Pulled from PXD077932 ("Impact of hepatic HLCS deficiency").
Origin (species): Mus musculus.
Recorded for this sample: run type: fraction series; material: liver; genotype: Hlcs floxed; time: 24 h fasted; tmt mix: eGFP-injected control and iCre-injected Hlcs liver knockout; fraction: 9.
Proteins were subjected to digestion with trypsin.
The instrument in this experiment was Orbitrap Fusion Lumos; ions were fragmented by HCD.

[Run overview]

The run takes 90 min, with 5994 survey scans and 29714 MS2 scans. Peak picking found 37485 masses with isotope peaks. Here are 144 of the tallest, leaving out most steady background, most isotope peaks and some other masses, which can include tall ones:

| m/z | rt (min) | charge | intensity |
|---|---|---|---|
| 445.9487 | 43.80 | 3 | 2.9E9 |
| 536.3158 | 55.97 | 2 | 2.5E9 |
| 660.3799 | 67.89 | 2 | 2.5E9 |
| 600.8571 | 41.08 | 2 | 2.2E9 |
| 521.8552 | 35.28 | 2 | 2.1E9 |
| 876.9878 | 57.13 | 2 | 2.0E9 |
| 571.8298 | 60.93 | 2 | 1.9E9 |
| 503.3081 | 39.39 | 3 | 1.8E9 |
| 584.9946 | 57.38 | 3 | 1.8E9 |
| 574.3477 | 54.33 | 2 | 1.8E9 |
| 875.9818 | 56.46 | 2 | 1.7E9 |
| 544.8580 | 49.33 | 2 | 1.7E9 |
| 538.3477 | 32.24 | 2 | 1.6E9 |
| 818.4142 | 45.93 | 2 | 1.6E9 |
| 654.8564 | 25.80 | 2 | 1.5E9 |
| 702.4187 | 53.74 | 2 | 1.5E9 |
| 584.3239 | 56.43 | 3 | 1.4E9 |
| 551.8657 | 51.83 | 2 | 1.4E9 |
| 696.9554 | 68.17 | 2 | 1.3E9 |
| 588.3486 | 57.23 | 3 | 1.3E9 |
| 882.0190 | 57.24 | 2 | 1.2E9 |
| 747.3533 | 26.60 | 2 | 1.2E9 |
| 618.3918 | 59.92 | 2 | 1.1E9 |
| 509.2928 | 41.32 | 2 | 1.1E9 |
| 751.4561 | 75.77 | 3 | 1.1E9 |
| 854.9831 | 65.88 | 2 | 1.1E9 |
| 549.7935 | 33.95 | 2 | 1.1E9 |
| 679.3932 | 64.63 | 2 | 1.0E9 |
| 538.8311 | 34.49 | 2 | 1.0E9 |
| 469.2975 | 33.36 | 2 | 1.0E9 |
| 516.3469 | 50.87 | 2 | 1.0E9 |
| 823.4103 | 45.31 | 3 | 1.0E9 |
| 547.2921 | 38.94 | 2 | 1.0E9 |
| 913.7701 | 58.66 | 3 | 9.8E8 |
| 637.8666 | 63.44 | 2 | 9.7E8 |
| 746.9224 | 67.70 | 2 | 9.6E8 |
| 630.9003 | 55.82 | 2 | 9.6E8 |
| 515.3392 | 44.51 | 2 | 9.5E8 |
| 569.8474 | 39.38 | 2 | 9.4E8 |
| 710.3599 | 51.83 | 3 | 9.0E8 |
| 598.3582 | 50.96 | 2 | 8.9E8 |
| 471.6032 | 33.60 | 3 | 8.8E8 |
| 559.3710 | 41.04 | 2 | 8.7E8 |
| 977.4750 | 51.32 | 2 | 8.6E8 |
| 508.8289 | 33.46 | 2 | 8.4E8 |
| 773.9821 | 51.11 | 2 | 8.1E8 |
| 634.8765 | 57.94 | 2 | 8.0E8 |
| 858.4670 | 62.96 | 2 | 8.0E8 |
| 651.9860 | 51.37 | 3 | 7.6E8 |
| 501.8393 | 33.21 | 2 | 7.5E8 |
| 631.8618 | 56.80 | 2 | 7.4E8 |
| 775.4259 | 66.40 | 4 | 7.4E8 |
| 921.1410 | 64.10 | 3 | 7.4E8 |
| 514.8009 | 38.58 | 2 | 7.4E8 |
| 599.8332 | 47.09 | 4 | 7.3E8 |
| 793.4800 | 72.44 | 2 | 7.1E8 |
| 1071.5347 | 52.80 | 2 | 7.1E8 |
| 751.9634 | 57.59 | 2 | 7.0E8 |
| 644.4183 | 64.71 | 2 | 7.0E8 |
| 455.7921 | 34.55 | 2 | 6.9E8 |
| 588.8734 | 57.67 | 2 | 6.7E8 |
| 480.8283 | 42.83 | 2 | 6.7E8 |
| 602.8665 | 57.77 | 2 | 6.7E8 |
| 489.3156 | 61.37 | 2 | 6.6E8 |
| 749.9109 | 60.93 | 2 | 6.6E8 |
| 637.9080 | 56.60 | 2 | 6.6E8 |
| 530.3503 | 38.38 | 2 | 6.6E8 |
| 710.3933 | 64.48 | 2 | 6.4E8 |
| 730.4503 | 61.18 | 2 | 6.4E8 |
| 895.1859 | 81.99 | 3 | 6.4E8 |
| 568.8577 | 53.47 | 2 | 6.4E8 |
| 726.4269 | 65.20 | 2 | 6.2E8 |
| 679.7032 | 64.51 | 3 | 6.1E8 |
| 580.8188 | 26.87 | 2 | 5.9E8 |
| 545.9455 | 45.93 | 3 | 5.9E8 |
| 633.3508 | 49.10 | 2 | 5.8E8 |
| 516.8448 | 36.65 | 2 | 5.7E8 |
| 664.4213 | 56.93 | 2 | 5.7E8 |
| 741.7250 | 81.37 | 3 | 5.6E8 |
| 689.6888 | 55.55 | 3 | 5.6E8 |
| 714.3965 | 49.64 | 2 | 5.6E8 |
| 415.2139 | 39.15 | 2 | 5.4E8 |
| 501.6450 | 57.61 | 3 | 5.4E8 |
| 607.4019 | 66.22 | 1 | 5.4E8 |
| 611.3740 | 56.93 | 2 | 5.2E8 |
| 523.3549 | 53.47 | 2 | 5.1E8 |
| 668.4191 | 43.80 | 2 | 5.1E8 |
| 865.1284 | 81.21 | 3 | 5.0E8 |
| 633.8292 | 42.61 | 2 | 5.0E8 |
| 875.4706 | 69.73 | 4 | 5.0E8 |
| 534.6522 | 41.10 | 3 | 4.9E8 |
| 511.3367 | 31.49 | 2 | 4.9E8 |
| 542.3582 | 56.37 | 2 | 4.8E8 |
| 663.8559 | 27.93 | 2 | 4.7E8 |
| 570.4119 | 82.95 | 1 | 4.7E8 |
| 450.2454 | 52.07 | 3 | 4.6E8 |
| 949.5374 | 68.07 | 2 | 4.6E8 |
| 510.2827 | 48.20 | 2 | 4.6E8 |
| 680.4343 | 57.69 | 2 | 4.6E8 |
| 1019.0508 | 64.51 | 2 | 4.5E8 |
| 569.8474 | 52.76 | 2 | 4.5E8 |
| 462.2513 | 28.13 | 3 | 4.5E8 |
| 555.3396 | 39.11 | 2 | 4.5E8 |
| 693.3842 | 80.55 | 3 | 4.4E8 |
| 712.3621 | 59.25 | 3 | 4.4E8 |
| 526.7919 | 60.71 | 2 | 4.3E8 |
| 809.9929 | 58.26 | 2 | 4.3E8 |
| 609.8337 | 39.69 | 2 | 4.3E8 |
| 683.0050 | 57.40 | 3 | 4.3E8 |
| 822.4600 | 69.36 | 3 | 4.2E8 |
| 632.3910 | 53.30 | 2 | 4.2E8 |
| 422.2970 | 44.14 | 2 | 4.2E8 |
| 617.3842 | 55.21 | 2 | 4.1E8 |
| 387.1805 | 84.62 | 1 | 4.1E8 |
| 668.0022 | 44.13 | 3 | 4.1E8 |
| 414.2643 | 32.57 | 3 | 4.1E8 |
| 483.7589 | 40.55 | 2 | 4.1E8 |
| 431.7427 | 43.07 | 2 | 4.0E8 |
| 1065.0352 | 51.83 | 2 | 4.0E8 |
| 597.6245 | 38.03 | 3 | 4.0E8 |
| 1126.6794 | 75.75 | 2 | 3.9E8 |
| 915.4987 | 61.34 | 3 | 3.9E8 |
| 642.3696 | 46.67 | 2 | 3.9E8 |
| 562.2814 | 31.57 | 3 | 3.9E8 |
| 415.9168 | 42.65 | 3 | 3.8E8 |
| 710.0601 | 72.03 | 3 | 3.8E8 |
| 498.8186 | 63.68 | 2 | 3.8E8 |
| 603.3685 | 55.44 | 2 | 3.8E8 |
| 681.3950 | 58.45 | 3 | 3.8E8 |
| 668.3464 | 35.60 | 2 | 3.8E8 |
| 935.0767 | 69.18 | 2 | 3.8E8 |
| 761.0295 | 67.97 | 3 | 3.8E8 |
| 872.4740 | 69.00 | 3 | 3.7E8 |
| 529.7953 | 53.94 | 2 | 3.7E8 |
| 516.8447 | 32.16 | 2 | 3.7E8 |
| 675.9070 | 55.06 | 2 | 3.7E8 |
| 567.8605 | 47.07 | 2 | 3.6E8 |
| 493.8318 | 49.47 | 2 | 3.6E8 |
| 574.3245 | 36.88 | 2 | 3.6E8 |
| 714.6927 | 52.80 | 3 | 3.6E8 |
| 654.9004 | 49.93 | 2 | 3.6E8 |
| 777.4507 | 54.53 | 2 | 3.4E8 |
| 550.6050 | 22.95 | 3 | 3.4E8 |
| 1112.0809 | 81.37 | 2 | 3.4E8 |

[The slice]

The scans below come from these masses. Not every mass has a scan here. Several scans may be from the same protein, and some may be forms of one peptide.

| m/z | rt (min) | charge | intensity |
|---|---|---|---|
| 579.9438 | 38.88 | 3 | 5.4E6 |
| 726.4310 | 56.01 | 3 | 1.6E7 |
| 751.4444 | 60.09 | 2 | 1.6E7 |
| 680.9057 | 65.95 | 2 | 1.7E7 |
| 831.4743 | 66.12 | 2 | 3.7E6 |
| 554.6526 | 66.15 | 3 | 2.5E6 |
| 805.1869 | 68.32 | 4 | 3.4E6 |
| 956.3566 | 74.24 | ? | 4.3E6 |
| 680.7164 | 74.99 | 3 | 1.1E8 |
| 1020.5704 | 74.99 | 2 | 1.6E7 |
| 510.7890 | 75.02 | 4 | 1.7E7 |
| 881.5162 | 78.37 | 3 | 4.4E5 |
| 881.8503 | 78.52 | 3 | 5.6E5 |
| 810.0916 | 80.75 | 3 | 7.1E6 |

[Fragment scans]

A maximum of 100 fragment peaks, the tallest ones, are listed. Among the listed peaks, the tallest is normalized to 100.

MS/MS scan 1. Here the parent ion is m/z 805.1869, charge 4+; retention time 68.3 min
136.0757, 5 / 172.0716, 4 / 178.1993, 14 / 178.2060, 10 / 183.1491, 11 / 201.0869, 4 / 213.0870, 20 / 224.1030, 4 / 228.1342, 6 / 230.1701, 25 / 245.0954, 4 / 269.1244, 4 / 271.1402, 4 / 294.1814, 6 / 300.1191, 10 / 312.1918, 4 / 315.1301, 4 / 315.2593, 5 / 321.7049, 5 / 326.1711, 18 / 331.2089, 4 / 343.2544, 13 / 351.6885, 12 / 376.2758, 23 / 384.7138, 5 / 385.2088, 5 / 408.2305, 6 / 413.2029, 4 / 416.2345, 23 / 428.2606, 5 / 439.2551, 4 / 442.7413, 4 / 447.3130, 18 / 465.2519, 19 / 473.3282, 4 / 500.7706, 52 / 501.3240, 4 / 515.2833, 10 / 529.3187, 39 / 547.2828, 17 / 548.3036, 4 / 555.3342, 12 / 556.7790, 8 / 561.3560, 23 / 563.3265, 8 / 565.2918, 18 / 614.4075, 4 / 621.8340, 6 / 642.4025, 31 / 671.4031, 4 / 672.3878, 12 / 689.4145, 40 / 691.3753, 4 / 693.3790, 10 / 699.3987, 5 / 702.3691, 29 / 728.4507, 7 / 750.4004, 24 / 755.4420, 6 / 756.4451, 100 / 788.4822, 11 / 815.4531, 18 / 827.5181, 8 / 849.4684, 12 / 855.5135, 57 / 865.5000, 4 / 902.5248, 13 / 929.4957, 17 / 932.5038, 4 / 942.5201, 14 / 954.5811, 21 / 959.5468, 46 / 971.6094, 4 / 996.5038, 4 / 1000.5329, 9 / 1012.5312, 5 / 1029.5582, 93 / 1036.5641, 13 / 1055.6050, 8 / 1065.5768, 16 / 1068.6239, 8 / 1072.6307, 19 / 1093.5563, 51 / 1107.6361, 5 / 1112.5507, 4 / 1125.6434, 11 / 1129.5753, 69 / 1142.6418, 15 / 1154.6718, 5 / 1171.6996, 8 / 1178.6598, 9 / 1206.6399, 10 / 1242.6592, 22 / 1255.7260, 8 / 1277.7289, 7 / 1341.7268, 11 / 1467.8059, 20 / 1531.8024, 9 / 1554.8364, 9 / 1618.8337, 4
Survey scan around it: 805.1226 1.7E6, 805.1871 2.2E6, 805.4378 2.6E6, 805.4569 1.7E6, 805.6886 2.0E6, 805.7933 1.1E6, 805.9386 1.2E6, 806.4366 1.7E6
Peak identities: 331.2089 y3+ +GVR | 693.3790 y6+ +PHQ | 750.4004 y7+ +G | 849.4684 y8+ +V | 996.5038 y9+ +M(ox) | 1093.5563 y10+ +P | 547.2828 y10++ | 1206.6399 y11+ +L | 1531.8024 y14+ +PDI | 1618.8337 y15+ +S | 416.2345 b2+ +(tmt)-AD | 529.3187 b3+ +I | 642.4025 b4+ +I | 756.4451 b5+ +N | 855.5135 b6+ +V | 954.5811 b7+ +V | 1068.6239 b8+ +N | 1125.6434 b9+ +G | 932.5038 y9-CH4SO+ | 1029.5582 y10-CH4SO+ | 515.2833 y10-CH4SO++ | 1142.6418 y11-CH4SO+ | 1255.7260 y12-CH4SO+ | 1467.8059 y14-CH4SO+ | 1554.8364 y15-CH4SO+ | 1107.6361 b9-H2O+ | 501.3240 a3+ | 614.4075 a4+ | 728.4507 a5+ | 827.5181 a6+ | 269.1244 internal NGP | 271.1402 internal VNG | 294.1814 internal PIT-H2O | 300.1191 internal SPD | 312.1918 internal PIT | 326.1711 internal PDI | 413.2029 internal SPDI | 439.2551 internal PDIL | 136.0757 imm(Y) | 230.1701 cleaved tag
Peptide: (tmt)-ADIINVVNGPITYSPDILPM(ox)VGPHQGVR (prob. 99%)
Protein: Dimethylglycine dehydrogenase, mitochondrial (Dmgdh, Q9DBT9)

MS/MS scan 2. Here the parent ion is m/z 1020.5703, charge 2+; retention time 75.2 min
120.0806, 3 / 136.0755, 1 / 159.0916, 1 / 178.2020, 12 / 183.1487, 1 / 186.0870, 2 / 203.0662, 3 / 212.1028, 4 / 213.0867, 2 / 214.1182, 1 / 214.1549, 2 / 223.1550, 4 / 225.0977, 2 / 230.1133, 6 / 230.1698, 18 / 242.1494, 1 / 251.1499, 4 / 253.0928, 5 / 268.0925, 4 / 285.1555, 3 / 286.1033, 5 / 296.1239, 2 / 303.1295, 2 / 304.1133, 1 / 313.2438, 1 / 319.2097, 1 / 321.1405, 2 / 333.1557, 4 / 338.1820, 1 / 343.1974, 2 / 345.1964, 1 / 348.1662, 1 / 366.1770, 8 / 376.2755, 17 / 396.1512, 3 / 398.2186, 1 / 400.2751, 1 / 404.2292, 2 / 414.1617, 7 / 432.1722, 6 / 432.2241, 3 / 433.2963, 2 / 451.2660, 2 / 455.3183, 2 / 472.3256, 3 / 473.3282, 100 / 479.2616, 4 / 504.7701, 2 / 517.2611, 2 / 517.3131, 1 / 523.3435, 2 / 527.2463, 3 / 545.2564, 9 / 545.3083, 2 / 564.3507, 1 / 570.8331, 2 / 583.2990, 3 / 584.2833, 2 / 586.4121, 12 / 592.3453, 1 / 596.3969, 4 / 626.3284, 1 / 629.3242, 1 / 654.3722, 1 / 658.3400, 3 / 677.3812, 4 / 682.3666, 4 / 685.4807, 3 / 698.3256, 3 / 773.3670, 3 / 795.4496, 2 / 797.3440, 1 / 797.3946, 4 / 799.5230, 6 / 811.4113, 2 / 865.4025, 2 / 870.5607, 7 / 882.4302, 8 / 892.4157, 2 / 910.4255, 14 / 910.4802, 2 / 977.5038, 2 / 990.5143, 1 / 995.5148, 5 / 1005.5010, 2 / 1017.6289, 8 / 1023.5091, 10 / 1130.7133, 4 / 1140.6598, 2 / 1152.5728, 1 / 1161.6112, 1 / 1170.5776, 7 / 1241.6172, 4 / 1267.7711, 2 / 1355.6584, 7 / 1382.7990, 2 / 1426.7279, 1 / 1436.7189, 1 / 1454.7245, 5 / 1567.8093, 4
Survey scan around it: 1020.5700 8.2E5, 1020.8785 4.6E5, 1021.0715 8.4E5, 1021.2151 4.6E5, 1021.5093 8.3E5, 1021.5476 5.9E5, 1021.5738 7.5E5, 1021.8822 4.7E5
Peak identities: 376.2755 y1+ +K(tmt) | 473.3282 y2+ +P | 586.4121 y3+ +I | 685.4807 y4+ +V | 799.5230 y5+ +N | 870.5607 y6+ +A | 1017.6289 y7+ +F | 1130.7133 y8+ +L | 1267.7711 y9+ +H | 1382.7990 y10+ +D | 203.0662 b2+ +DS | 304.1133 b3+ +T | 432.1722 b4+ +Q | 545.2564 b5+ +L | 658.3400 b6+ +L | 773.3670 b7+ +D | 910.4255 b8+ +H | 1023.5091 b9+ +L | 1170.5776 b10+ +F | 1241.6172 b11+ +A | 1355.6584 b12+ +N | 1454.7245 b13+ +V | 1567.8093 b14+ +I | 455.3183 y2-H2O+ | 286.1033 b3-H2O+ | 414.1617 b4-H2O+ | 527.2463 b5-H2O+ | 892.4157 b8-H2O+ | 1005.5010 b9-H2O+ | 1152.5728 b10-H2O+ | 1436.7189 b13-H2O+ | 517.2611 a5+ | 882.4302 a8+ | 995.5148 a9+ | 1426.7279 a13+ | 186.0870 internal AN | 212.1028 internal TQ-H2O | 214.1182 internal NV | 214.1549 internal QL-CO | 223.1550 internal HL-CO | 225.0977 internal DH-CO | 230.1133 internal TQ | 242.1494 internal QL | 251.1499 internal HL | 253.0928 internal DH | 285.1555 internal ANV | 333.1557 internal FAN | 343.1974 internal TQL | 366.1770 internal LDH | 398.2186 internal HLF | 432.2241 internal FANV | 479.2616 internal LLDH | 120.0806 imm(F) | 230.1698 cleaved tag
Peptide: DSTQLLDHLFANVIPK(tmt) (prob. 99%)
Protein: Dimethylglycine dehydrogenase, mitochondrial (Dmgdh, Q9DBT9)

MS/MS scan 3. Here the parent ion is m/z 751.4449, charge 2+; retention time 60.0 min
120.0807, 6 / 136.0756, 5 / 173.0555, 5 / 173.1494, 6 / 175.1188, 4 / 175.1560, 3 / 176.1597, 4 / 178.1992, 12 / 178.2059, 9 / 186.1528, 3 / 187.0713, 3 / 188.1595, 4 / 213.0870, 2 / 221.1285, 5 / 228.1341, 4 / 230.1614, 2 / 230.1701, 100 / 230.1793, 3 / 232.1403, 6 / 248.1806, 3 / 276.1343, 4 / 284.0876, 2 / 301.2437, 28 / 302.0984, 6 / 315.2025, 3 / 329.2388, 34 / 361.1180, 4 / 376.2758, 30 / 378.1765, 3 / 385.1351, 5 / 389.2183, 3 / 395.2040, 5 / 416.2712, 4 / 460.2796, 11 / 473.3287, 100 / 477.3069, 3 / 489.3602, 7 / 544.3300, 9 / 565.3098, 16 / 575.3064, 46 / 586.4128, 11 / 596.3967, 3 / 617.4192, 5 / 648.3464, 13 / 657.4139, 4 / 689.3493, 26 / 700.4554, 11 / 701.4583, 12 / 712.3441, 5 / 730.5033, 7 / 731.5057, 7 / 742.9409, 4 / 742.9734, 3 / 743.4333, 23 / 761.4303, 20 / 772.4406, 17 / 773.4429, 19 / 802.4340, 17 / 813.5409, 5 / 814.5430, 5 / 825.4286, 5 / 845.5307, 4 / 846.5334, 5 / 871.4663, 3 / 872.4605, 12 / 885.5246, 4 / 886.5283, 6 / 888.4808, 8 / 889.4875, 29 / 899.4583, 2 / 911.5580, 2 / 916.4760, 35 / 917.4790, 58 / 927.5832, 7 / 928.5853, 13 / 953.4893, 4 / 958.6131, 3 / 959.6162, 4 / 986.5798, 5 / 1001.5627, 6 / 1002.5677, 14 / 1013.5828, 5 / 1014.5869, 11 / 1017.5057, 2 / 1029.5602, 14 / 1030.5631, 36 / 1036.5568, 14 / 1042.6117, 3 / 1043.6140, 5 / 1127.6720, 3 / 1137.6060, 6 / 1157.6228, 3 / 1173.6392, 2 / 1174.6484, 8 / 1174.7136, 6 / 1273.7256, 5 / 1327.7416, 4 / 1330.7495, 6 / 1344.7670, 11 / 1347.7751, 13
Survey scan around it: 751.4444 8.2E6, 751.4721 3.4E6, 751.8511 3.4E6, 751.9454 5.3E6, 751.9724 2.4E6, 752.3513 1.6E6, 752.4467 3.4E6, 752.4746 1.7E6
Peak identities: 376.2758 y1+ +K(tmt) | 473.3287 y2+ +P | 586.4128 y3+ +L | 700.4554 y4+ +N | 813.5409 y5+ +L | 927.5832 y6+ +N | 1042.6117 y7+ +D | 329.2388 b1+ +(tmt)-V | 460.2796 b2+ +M | 575.3064 b3+ +D | 689.3493 b4+ +N | 802.4340 b5+ +L | 916.4760 b6+ +N | 1029.5602 b7+ +L | 899.4583 b6-NH3+ | 301.2437 a1+ | 888.4808 a6+ | 1001.5627 a7+ | 361.1180 internal MDN | 230.1701 cleaved tag
Peptide: (tmt)-VMDNLNLPK(tmt) (prob. 99%)
Protein: Persulfide dioxygenase ETHE1, mitochondrial (Ethe1, Q9DCM0)

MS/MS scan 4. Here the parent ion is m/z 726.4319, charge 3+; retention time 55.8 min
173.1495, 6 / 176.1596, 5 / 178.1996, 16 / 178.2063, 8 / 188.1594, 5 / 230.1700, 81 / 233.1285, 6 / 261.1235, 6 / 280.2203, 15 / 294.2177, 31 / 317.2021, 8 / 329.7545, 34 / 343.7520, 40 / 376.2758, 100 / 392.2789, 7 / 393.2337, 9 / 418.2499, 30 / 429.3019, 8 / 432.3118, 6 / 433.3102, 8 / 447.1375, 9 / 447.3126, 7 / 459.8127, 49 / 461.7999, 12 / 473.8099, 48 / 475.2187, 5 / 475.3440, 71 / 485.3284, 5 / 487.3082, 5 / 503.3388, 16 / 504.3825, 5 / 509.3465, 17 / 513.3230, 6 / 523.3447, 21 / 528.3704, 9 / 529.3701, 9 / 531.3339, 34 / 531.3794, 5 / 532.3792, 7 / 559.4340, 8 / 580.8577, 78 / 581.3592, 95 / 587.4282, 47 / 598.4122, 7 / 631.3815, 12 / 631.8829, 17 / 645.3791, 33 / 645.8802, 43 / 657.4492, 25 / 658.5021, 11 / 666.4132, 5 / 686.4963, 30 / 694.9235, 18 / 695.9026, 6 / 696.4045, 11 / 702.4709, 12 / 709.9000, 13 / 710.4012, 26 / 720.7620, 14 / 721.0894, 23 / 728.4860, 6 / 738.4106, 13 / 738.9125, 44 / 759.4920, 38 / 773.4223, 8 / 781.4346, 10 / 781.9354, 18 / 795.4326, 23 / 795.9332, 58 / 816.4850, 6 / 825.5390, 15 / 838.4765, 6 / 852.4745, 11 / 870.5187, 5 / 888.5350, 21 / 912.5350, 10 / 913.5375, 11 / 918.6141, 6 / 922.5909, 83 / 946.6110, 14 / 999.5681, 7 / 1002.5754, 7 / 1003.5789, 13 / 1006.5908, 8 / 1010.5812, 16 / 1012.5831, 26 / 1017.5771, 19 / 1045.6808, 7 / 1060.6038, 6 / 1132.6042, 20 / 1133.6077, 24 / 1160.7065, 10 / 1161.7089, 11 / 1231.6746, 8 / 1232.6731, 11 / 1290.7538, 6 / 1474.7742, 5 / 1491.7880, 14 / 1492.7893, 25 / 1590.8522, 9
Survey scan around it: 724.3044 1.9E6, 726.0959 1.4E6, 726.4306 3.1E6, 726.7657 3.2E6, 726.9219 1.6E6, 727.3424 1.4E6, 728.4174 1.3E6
Peak identities: 376.2758 y1+ +K(tmt) | 475.3440 y2+ +V | 702.4709 y4+ +NL | 759.4920 y5+ +G | 888.5350 y6+ +E | 1017.5771 y7+ +E | 1132.6042 y8+ +D | 1231.6746 y9+ +V | 1491.7880 y11+ +PY | 1590.8522 y12+ +V | 795.9332 y12++ | 587.4282 b1+ +(tmt)-K(tmt) | 294.2177 b1++ | 686.4963 b2+ +V | 343.7520 b2++ | 392.2789 b3++ +P | 946.6110 b4+ +Y | 473.8099 b4++ | 1045.6808 b5+ +V | 523.3447 b5++ | 1160.7065 b6+ +D | 580.8577 b6++ | 645.3791 b7++ +E | 709.9000 b8++ +E | 738.4106 b9++ +G | 795.4326 b10++ +N | 870.5187 y6-H2O+ | 999.5681 y7-H2O+ | 1474.7742 y11-NH3+ | 559.4340 a1+ | 658.5021 a2+ | 918.6141 a4+ | 720.7620 p-NH3+++ | 233.1285 internal PY-CO | 261.1235 internal PY | 475.2187 internal PYVD | 230.1700 cleaved tag | 581.3592 b6++ isotope | 645.8802 b7++ isotope | 1133.6077 y8+ isotope | 1161.7089 b6+ isotope | 1232.6731 y9+ isotope | 1492.7893 y11+ isotope
Peptide: (tmt)-K(tmt)VPYVDEEGNLVK(tmt) (prob. 90%); else (tmt)-K(tmt)NFFFFEGVARK(tmt) (prob. 5%)
More than one sequence is compatible with the scan.

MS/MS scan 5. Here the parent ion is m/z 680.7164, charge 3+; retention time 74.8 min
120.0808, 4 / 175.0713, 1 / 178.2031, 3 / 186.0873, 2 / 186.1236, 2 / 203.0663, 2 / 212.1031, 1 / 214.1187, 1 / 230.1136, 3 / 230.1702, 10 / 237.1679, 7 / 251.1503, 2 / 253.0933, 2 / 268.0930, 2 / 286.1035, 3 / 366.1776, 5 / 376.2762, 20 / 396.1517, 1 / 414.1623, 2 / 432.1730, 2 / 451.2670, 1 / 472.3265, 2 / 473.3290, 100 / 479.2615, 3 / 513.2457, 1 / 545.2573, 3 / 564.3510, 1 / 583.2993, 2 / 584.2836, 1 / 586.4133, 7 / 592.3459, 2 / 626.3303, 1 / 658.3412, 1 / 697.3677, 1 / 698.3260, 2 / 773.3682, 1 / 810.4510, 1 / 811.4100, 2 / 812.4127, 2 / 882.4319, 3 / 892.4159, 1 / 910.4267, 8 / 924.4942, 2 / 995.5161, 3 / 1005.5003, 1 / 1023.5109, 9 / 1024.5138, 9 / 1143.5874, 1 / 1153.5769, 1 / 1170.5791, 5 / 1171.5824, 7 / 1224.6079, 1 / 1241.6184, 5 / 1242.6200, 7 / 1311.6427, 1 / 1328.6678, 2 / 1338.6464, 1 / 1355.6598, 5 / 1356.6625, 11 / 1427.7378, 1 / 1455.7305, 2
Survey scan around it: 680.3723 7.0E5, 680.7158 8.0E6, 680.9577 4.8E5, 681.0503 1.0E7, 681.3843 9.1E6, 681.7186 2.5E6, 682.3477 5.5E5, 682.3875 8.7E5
The same neutral mass as scan 2, in a different charge state and at about the same time. Recurring here: that scan's b8+, b9+, b10+, b11+, b12+, y1+, y2+ and y3+.
Peak identities: 376.2762 y1+ +K(tmt) | 473.3290 y2+ +P | 237.1679 y2++ | 586.4133 y3+ +I | 203.0663 b2+ +DS | 432.1730 b4+ +TQ | 545.2573 b5+ +L | 658.3412 b6+ +L | 773.3682 b7+ +D | 910.4267 b8+ +H | 1023.5109 b9+ +L | 1170.5791 b10+ +F | 1241.6184 b11+ +A | 1355.6598 b12+ +N | 286.1035 b3-H2O+ | 414.1623 b4-H2O+ | 892.4159 b8-H2O+ | 1005.5003 b9-H2O+ | 175.0713 a2+ | 882.4319 a8+ | 995.5161 a9+ | 186.0873 internal AN | 186.1236 internal NV-CO | 212.1031 internal TQ-H2O | 214.1187 internal NV | 230.1136 internal TQ | 251.1503 internal HL | 253.0933 internal DH | 366.1776 internal LDH | 479.2615 internal LLDH | 513.2457 internal DHLF | 120.0808 imm(F) | 230.1702 cleaved tag | 1024.5138 b9+ isotope | 1171.5824 b10+ isotope | 1242.6200 b11+ isotope
Peptide: DSTQLLDHLFANVIPK(tmt) (prob. 99%)
Protein: Dimethylglycine dehydrogenase, mitochondrial (Dmgdh, Q9DBT9)

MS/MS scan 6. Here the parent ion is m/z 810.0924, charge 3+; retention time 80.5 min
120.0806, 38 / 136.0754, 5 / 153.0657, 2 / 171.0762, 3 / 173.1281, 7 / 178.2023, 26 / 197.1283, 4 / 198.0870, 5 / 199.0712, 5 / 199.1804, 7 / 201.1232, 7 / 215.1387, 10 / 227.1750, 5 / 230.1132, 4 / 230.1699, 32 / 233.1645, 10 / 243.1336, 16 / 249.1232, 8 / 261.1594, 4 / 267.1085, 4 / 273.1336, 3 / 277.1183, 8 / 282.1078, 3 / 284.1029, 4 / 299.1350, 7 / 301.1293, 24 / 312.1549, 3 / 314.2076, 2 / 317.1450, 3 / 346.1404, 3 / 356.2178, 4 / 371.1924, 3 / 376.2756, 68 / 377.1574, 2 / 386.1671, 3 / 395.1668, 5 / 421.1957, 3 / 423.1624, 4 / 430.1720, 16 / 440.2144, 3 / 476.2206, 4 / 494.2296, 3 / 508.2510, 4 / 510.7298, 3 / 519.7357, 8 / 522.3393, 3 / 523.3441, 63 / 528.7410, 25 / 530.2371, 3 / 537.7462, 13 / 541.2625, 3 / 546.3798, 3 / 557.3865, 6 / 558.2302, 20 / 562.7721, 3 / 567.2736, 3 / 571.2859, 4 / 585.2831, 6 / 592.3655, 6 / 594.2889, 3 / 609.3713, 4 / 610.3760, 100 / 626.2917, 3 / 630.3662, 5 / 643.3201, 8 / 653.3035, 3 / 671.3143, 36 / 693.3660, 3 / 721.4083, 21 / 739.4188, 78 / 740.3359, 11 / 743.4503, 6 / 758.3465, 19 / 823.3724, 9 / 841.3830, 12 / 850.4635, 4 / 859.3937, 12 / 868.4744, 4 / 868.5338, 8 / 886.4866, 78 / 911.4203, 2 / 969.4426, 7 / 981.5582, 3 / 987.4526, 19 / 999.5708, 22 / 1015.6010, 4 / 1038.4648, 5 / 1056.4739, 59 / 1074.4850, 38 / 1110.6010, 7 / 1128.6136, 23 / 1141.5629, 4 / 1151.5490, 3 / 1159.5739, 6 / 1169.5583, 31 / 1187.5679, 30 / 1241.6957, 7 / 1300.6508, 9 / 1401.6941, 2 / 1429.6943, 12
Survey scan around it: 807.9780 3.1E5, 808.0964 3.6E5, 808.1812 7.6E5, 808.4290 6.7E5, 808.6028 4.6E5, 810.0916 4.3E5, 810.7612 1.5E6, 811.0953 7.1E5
Peak identities: -
Peptide: unassigned

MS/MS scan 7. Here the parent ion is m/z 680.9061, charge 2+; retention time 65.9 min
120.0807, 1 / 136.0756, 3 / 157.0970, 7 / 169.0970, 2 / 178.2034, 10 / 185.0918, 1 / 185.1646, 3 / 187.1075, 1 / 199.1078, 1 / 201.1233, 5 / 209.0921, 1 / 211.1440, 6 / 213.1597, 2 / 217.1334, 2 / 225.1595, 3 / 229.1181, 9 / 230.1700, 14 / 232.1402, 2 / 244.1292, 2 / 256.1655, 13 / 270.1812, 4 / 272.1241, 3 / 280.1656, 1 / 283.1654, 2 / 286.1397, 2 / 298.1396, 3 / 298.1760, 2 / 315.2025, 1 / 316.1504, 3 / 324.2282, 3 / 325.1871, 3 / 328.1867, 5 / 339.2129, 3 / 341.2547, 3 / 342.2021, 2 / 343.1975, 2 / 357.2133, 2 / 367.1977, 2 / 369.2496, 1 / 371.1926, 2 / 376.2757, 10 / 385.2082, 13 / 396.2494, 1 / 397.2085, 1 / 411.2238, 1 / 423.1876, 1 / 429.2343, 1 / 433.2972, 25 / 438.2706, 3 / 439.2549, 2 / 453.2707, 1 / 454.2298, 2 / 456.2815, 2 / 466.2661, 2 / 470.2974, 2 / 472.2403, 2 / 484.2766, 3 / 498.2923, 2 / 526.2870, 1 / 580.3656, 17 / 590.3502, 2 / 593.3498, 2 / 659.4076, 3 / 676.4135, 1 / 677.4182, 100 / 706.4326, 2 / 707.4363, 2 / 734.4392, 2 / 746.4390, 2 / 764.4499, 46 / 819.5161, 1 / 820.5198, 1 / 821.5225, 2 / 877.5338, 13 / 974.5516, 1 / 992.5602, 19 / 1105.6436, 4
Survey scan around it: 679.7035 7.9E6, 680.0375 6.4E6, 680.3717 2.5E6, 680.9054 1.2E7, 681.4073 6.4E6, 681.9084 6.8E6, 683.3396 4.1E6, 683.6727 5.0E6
Peak identities: 376.2757 y1+ +K(tmt) | 433.2972 y2+ +G | 580.3656 y3+ +F | 677.4182 y4+ +P | 764.4499 y5+ +S | 877.5338 y6+ +L | 992.5602 y7+ +D | 1105.6436 y8+ +I | 157.0970 b2+ +VG | 256.1655 b3+ +V | 369.2496 b4+ +I | 484.2766 b5+ +D | 659.4076 y4-H2O+ | 746.4390 y5-H2O+ | 974.5516 y7-H2O+ | 466.2661 b5-H2O+ | 341.2547 a4+ | 456.2815 a5+ | 185.0918 internal SP | 185.1646 internal VI-CO | 201.1233 internal LS | 213.1597 internal VI | 229.1181 internal ID | 270.1812 internal GVI | 280.1656 internal LSP-H2O | 298.1396 internal DLS-H2O | 298.1760 internal LSP | 316.1504 internal DLS | 328.1867 internal VID | 342.2021 internal IDL | 385.2082 internal GVID | 429.2343 internal IDLS | 120.0807 imm(F) | 230.1700 cleaved tag
Peptide: VGVIDLSPFGK(tmt) (prob. 99%)
Protein: Dimethylglycine dehydrogenase, mitochondrial (Dmgdh, Q9DBT9)

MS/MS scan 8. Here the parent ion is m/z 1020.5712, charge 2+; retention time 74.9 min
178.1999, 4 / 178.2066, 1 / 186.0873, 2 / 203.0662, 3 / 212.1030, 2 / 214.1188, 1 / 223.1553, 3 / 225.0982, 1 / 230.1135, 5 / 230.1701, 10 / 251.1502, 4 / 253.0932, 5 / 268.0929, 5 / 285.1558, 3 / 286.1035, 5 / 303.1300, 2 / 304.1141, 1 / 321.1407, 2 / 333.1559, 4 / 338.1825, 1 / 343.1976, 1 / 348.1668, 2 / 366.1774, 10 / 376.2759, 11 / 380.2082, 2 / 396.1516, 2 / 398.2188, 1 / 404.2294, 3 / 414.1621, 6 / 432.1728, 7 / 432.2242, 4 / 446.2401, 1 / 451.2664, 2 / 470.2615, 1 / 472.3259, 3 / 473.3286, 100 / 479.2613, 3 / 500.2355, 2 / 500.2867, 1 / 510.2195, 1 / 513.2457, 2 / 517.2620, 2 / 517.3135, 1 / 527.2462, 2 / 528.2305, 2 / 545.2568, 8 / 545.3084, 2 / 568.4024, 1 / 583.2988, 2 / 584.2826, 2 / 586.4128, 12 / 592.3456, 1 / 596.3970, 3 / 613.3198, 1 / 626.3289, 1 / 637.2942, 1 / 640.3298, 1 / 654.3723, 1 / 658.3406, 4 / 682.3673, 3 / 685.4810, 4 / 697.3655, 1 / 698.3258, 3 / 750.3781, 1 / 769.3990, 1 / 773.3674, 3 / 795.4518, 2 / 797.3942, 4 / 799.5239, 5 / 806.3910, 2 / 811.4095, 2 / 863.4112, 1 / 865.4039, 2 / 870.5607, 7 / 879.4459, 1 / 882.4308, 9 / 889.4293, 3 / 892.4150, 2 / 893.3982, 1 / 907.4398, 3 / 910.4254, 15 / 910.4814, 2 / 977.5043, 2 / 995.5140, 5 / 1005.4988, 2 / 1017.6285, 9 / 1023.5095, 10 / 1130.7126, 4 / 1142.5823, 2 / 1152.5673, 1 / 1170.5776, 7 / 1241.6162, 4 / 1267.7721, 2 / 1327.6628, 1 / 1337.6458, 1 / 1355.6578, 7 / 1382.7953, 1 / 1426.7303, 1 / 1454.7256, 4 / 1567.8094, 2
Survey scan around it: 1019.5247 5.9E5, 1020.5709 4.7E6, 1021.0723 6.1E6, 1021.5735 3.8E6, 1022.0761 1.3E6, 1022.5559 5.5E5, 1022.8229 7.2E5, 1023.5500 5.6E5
Same neutral mass as scan 5, in a different charge state and at about the same time. Shared peaks include that scan's b8+, b9+, b10+, b11+, b12+, y1+, y2+ and y3+.
Peak identities: 376.2759 y1+ +K(tmt) | 473.3286 y2+ +P | 586.4128 y3+ +I | 685.4810 y4+ +V | 799.5239 y5+ +N | 870.5607 y6+ +A | 1017.6285 y7+ +F | 1130.7126 y8+ +L | 1267.7721 y9+ +H | 1382.7953 y10+ +D | 203.0662 b2+ +DS | 304.1141 b3+ +T | 432.1728 b4+ +Q | 545.2568 b5+ +L | 658.3406 b6+ +L | 773.3674 b7+ +D | 910.4254 b8+ +H | 1023.5095 b9+ +L | 1170.5776 b10+ +F | 1241.6162 b11+ +A | 1355.6578 b12+ +N | 1454.7256 b13+ +V | 1567.8094 b14+ +I | 568.4024 y3-H2O+ | 286.1035 b3-H2O+ | 414.1621 b4-H2O+ | 527.2462 b5-H2O+ | 528.2305 b5-NH3+ | 640.3298 b6-H2O+ | 892.4150 b8-H2O+ | 893.3982 b8-NH3+ | 1005.4988 b9-H2O+ | 1152.5673 b10-H2O+ | 1337.6458 b12-H2O+ | 517.2620 a5+ | 882.4308 a8+ | 995.5140 a9+ | 1142.5823 a10+ | 1327.6628 a12+ | 1426.7303 a13+ | 186.0873 internal AN | 212.1030 internal TQ-H2O | 214.1188 internal NV | 223.1553 internal HL-CO | 225.0982 internal DH-CO | 230.1135 internal TQ | 251.1502 internal HL | 253.0932 internal DH | 285.1558 internal ANV | 333.1559 internal FAN | 343.1976 internal TQL | 366.1774 internal LDH | 398.2188 internal HLF | 432.2242 internal FANV | 446.2401 internal LFAN | 470.2615 internal QLLD | 479.2613 internal LLDH | 513.2457 internal DHLF | 230.1701 cleaved tag
Peptide: DSTQLLDHLFANVIPK(tmt) (prob. 99%)
Protein: Dimethylglycine dehydrogenase, mitochondrial (Dmgdh, Q9DBT9)

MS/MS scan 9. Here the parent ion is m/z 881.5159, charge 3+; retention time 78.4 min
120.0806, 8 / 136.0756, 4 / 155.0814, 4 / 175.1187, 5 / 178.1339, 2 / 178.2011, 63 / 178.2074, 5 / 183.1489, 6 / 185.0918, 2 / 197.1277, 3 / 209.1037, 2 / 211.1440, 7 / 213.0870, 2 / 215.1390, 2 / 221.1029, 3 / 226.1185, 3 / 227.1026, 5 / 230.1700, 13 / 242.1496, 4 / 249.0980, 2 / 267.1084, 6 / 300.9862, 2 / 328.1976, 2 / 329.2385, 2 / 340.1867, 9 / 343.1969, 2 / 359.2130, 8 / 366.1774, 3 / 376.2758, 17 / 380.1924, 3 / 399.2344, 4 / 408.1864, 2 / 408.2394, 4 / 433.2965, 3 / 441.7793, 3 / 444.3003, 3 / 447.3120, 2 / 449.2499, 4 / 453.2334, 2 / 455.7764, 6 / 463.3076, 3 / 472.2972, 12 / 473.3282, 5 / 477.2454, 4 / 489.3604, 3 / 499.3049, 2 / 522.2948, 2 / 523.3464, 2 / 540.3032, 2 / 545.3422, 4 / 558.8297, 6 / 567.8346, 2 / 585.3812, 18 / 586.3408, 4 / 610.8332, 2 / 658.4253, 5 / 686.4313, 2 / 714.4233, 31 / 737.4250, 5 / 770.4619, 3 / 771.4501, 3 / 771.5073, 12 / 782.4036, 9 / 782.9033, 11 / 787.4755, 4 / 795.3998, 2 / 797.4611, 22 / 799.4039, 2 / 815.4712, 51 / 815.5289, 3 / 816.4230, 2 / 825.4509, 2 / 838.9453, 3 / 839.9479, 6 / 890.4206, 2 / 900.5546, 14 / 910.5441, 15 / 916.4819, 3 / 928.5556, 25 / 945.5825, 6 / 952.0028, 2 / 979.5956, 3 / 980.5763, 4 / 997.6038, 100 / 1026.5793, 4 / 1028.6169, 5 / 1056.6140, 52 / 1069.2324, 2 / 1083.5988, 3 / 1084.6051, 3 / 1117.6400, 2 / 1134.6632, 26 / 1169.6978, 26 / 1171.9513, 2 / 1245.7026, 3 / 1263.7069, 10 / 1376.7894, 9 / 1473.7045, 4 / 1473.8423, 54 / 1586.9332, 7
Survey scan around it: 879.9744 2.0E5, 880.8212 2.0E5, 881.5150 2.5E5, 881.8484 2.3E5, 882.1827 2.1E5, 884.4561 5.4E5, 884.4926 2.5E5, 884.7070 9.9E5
Peak identities: 175.1187 y1+ +R | 545.3422 y5+ | 658.4253 y6+ +L | 771.5073 y7+ +L | 900.5546 y8+ +E | 997.6038 y9+ +P | 499.3049 y9++ | 1134.6632 y10+ +H | 567.8346 y10++ | 1263.7069 y11+ +E | 1376.7894 y12+ +L | 1473.8423 y13+ +P | 737.4250 y13++ | 1586.9332 y14+ +L | 359.2130 b1+ +(tmt)-E | 472.2972 b2+ +I | 585.3812 b3+ +L | 714.4233 b4+ +E | 815.4712 b5+ +T | 928.5556 b6+ +I | 1056.6140 b7+ +Q | 1169.6978 b8+ +L | 328.1976 y3-NH3+ | 979.5956 y9-H2O+ | 980.5763 y9-NH3+ | 1117.6400 y10-NH3+ | 558.8297 y10-H2O++ | 1245.7026 y11-H2O+ | 797.4611 b5-H2O+ | 910.5441 b6-H2O+ | 1084.6051 b17-NH3++ | 444.3003 a2+ | 686.4313 a4+ | 787.4755 a5+ | 1028.6169 a7+ | 183.1489 internal LP-CO | 197.1277 internal TI-H2O | 211.1440 internal LP | 215.1390 internal TI | 227.1026 internal PE | 242.1496 internal IQ | 249.0980 internal EH-H2O | 267.1084 internal EH | 340.1867 internal PLE | 343.1969 internal TIQ | 380.1924 internal LEH | 477.2454 internal PLEH | 540.3032 internal PELLS | 230.1700 cleaved tag
Peptide: (tmt)-EILETIQLPLEHPELLSLGLR (prob. 99%)
Protein: Peroxisomal ATPase PEX6 (Pex6, Q99LC9)

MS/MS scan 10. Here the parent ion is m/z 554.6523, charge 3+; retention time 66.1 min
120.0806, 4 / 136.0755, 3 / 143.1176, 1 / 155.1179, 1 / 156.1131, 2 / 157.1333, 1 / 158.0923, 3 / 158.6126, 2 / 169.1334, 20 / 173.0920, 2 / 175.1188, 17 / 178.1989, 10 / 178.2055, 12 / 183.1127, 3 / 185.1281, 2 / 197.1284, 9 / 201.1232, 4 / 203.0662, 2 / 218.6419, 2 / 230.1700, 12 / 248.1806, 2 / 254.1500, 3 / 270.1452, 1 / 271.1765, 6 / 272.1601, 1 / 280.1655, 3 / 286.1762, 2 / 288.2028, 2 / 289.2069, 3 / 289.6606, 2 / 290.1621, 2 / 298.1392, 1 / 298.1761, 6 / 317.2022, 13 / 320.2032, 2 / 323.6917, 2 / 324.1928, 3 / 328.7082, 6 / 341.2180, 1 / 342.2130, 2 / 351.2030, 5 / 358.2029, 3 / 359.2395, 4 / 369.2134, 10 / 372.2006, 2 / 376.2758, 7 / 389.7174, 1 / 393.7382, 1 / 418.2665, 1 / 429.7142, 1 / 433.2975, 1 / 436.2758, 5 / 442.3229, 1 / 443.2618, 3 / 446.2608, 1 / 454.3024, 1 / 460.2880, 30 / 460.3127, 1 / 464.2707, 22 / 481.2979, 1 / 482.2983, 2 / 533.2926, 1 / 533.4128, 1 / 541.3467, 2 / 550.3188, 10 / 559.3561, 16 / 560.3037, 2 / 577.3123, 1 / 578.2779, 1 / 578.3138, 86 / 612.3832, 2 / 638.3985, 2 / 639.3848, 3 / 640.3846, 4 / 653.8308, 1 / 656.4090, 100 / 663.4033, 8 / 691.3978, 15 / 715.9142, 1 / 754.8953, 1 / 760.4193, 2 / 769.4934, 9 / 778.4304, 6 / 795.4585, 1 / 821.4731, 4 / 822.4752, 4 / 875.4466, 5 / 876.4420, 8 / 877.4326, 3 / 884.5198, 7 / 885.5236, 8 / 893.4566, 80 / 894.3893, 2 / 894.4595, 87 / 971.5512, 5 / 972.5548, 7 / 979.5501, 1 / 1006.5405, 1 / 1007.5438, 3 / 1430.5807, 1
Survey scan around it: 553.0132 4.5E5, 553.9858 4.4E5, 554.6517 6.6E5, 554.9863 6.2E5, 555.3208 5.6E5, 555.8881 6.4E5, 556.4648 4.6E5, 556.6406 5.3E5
Peak identities: 175.1188 y1+ +R | 288.2028 y2+ +I | 359.2395 y3+ +A | 460.2880 y4+ +T | 559.3561 y5+ +V | 656.4090 y6+ +P | 328.7082 y6++ | 769.4934 y7+ +I | 884.5198 y8+ +D | 971.5512 y9+ +S | 317.2022 b1+ +(tmt)-S | 464.2707 b2+ +F | 578.3138 b3+ +N | 691.3978 b4+ +I | 778.4304 b5+ +S | 893.4566 b6+ +D | 1006.5405 b7+ +I | 158.0923 y1-NH3+ | 271.1765 y2-NH3+ | 342.2130 y3-NH3+ | 443.2618 y4-NH3+ | 541.3467 y5-H2O+ | 638.3985 y6-H2O+ | 639.3848 y6-NH3+ | 446.2608 b2-H2O+ | 560.3037 b3-H2O+ | 760.4193 b5-H2O+ | 875.4466 b6-H2O+ | 289.2069 a1+ | 436.2758 a2+ | 550.3188 a3+ | 663.4033 a4+ | 157.1333 internal AI-CO | 169.1334 internal PV-CO | 173.0920 internal TA | 183.1127 internal IS-H2O | 185.1281 internal AI | 197.1284 internal PV | 201.1232 internal IS | 203.0662 internal SD | 254.1500 internal VTA-H2O | 272.1601 internal VTA | 280.1655 internal PVT-H2O | 286.1762 internal TAI | 298.1761 internal PVT | 369.2134 internal PVTA | 482.2983 internal PVTAI | 120.0806 imm(F) | 230.1700 cleaved tag | 894.4595 b6+ isotope
Peptide: (tmt)-SFNISDIPVTAIR (prob. 99%)
Protein: Dimethylglycine dehydrogenase, mitochondrial (Dmgdh, Q9DBT9)

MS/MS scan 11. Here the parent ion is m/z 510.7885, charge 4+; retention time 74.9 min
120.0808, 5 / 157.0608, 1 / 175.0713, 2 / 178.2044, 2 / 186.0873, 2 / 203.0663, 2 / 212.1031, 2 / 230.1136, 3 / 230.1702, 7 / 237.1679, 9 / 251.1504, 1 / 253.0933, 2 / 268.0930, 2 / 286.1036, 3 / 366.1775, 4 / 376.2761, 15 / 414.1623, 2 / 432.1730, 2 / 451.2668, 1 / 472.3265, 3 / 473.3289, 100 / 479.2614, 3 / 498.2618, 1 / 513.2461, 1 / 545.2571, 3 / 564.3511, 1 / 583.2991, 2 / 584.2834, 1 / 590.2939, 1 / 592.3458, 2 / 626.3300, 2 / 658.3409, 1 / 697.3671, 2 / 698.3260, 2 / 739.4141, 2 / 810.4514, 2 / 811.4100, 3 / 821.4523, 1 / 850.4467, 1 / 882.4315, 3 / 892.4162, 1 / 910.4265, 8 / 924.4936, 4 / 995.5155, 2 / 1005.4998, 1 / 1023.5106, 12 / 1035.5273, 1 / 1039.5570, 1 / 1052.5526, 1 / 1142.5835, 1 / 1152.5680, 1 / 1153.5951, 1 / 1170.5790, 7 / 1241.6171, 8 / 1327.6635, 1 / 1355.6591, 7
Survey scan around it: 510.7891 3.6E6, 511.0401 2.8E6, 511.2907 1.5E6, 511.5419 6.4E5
The same neutral mass as scan 2, in a different charge state and at about the same time. The peaks in common include scan 2's b6+, b8+, b9+, b10+, b11+, b12+, y1+ and y2+.
Peak identities: 376.2761 y1+ +K(tmt) | 473.3289 y2+ +P | 237.1679 y2++ | 203.0663 b2+ +DS | 432.1730 b4+ +TQ | 545.2571 b5+ +L | 658.3409 b6+ +L | 910.4265 b8+ +DH | 1023.5106 b9+ +L | 1170.5790 b10+ +F | 1241.6171 b11+ +A | 1355.6591 b12+ +N | 286.1036 b3-H2O+ | 414.1623 b4-H2O+ | 892.4162 b8-H2O+ | 1005.4998 b9-H2O+ | 1152.5680 b10-H2O+ | 175.0713 a2+ | 882.4315 a8+ | 995.5155 a9+ | 1142.5835 a10+ | 1327.6635 a12+ | 186.0873 internal AN | 212.1031 internal TQ-H2O | 230.1136 internal TQ | 251.1504 internal HL | 253.0933 internal DH | 366.1775 internal LDH | 479.2614 internal LLDH | 513.2461 internal DHLF | 120.0808 imm(F) | 230.1702 cleaved tag
Peptide: DSTQLLDHLFANVIPK(tmt) (prob. 99%)
Protein: Dimethylglycine dehydrogenase, mitochondrial (Dmgdh, Q9DBT9)

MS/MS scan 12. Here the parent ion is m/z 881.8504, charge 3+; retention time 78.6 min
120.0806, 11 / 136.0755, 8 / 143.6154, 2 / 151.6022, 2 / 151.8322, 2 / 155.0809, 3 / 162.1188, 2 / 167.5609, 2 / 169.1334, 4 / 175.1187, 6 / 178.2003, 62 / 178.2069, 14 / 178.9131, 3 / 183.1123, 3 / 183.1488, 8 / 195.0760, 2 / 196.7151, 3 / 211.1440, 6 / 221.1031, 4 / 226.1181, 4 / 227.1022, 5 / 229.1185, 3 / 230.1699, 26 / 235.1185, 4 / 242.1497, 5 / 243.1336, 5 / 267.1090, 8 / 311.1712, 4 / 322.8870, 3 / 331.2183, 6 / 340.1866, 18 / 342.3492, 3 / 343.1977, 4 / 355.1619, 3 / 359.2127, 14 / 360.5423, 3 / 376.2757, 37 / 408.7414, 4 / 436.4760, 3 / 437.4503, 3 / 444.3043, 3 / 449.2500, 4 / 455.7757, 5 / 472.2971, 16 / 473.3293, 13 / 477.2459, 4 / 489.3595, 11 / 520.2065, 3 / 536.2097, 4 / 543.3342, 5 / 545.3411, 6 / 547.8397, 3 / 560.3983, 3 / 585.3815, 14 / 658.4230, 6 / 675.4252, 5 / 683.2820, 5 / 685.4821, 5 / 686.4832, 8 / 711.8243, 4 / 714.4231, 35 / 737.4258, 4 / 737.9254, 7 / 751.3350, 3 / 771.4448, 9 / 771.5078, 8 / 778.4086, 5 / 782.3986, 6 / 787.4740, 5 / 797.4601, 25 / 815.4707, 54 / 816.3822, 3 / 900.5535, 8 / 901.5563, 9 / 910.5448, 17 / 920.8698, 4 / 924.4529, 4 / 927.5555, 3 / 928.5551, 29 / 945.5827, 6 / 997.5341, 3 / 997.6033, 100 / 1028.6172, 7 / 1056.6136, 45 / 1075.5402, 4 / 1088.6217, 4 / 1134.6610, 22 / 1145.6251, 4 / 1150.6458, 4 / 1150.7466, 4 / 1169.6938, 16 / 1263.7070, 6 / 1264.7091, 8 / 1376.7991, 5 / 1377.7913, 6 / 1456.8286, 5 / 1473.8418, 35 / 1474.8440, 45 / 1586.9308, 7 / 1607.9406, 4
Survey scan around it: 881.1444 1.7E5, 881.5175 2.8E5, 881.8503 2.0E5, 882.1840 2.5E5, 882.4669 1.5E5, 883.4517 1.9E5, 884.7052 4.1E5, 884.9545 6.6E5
Peak identities: 175.1187 y1+ +R | 545.3411 y5+ | 658.4230 y6+ +L | 771.5078 y7+ +L | 900.5535 y8+ +E | 997.6033 y9+ +P | 1134.6610 y10+ +H | 1263.7070 y11+ +E | 1376.7991 y12+ +L | 1473.8418 y13+ +P | 737.4258 y13++ | 1586.9308 y14+ +L | 359.2127 b1+ +(tmt)-E | 472.2971 b2+ +I | 585.3815 b3+ +L | 714.4231 b4+ +E | 815.4707 b5+ +T | 928.5551 b6+ +I | 1056.6136 b7+ +Q | 1169.6938 b8+ +L | 797.4601 b5-H2O+ | 910.5448 b6-H2O+ | 331.2183 a1+ | 444.3043 a2+ | 787.4740 a5+ | 1028.6172 a7+ | 183.1488 internal LP-CO | 211.1440 internal LP | 227.1022 internal PE | 235.1185 internal HP | 242.1497 internal IQ | 243.1336 internal LE | 267.1090 internal EH | 340.1866 internal PLE | 343.1977 internal TIQ | 477.2459 internal PLEH | 230.1699 cleaved tag | 737.9254 y13++ isotope | 901.5563 y8+ isotope | 1264.7091 y11+ isotope | 1377.7913 y12+ isotope | 1474.8440 y13+ isotope
Peptide: (tmt)-EILETIQLPLEHPELLSLGLR with an M+1 precursor (prob. 99%)
Protein: Peroxisomal ATPase PEX6 (Pex6, Q99LC9)

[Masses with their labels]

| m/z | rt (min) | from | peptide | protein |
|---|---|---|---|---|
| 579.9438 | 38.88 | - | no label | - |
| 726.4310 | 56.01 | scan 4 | (tmt)-K(tmt)VPYVDEEGNLVK(tmt) | - |
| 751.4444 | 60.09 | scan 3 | (tmt)-VMDNLNLPK(tmt) | Ethe1 |
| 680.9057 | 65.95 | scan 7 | VGVIDLSPFGK(tmt) | Dmgdh |
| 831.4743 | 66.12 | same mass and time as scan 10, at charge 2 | (tmt)-SFNISDIPVTAIR | Dmgdh |
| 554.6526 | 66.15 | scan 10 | (tmt)-SFNISDIPVTAIR | Dmgdh |
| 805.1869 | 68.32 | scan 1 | (tmt)-ADIINVVNGPITYSPDILPM(ox)VGPHQGVR | Dmgdh |
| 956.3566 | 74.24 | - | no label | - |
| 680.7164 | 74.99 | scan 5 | DSTQLLDHLFANVIPK(tmt) | Dmgdh |
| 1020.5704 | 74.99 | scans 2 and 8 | DSTQLLDHLFANVIPK(tmt) | Dmgdh |
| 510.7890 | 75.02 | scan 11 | DSTQLLDHLFANVIPK(tmt) | Dmgdh |
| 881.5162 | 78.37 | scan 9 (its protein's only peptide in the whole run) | (tmt)-EILETIQLPLEHPELLSLGLR | Pex6 (rests on one peptide) |
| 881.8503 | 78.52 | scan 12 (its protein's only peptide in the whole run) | (tmt)-EILETIQLPLEHPELLSLGLR with an M+1 precursor | Pex6 (rests on one peptide) |
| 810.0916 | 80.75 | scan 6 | no label | - |

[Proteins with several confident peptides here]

- Scans 1, 2, 5, 7, 8, 10 and 11: 4 peptides of Dimethylglycine dehydrogenase, mitochondrial (Dmgdh, Q9DBT9). These scans cover residues 355-382, 522-532, 539-554 and 654-666 of its 869 residues.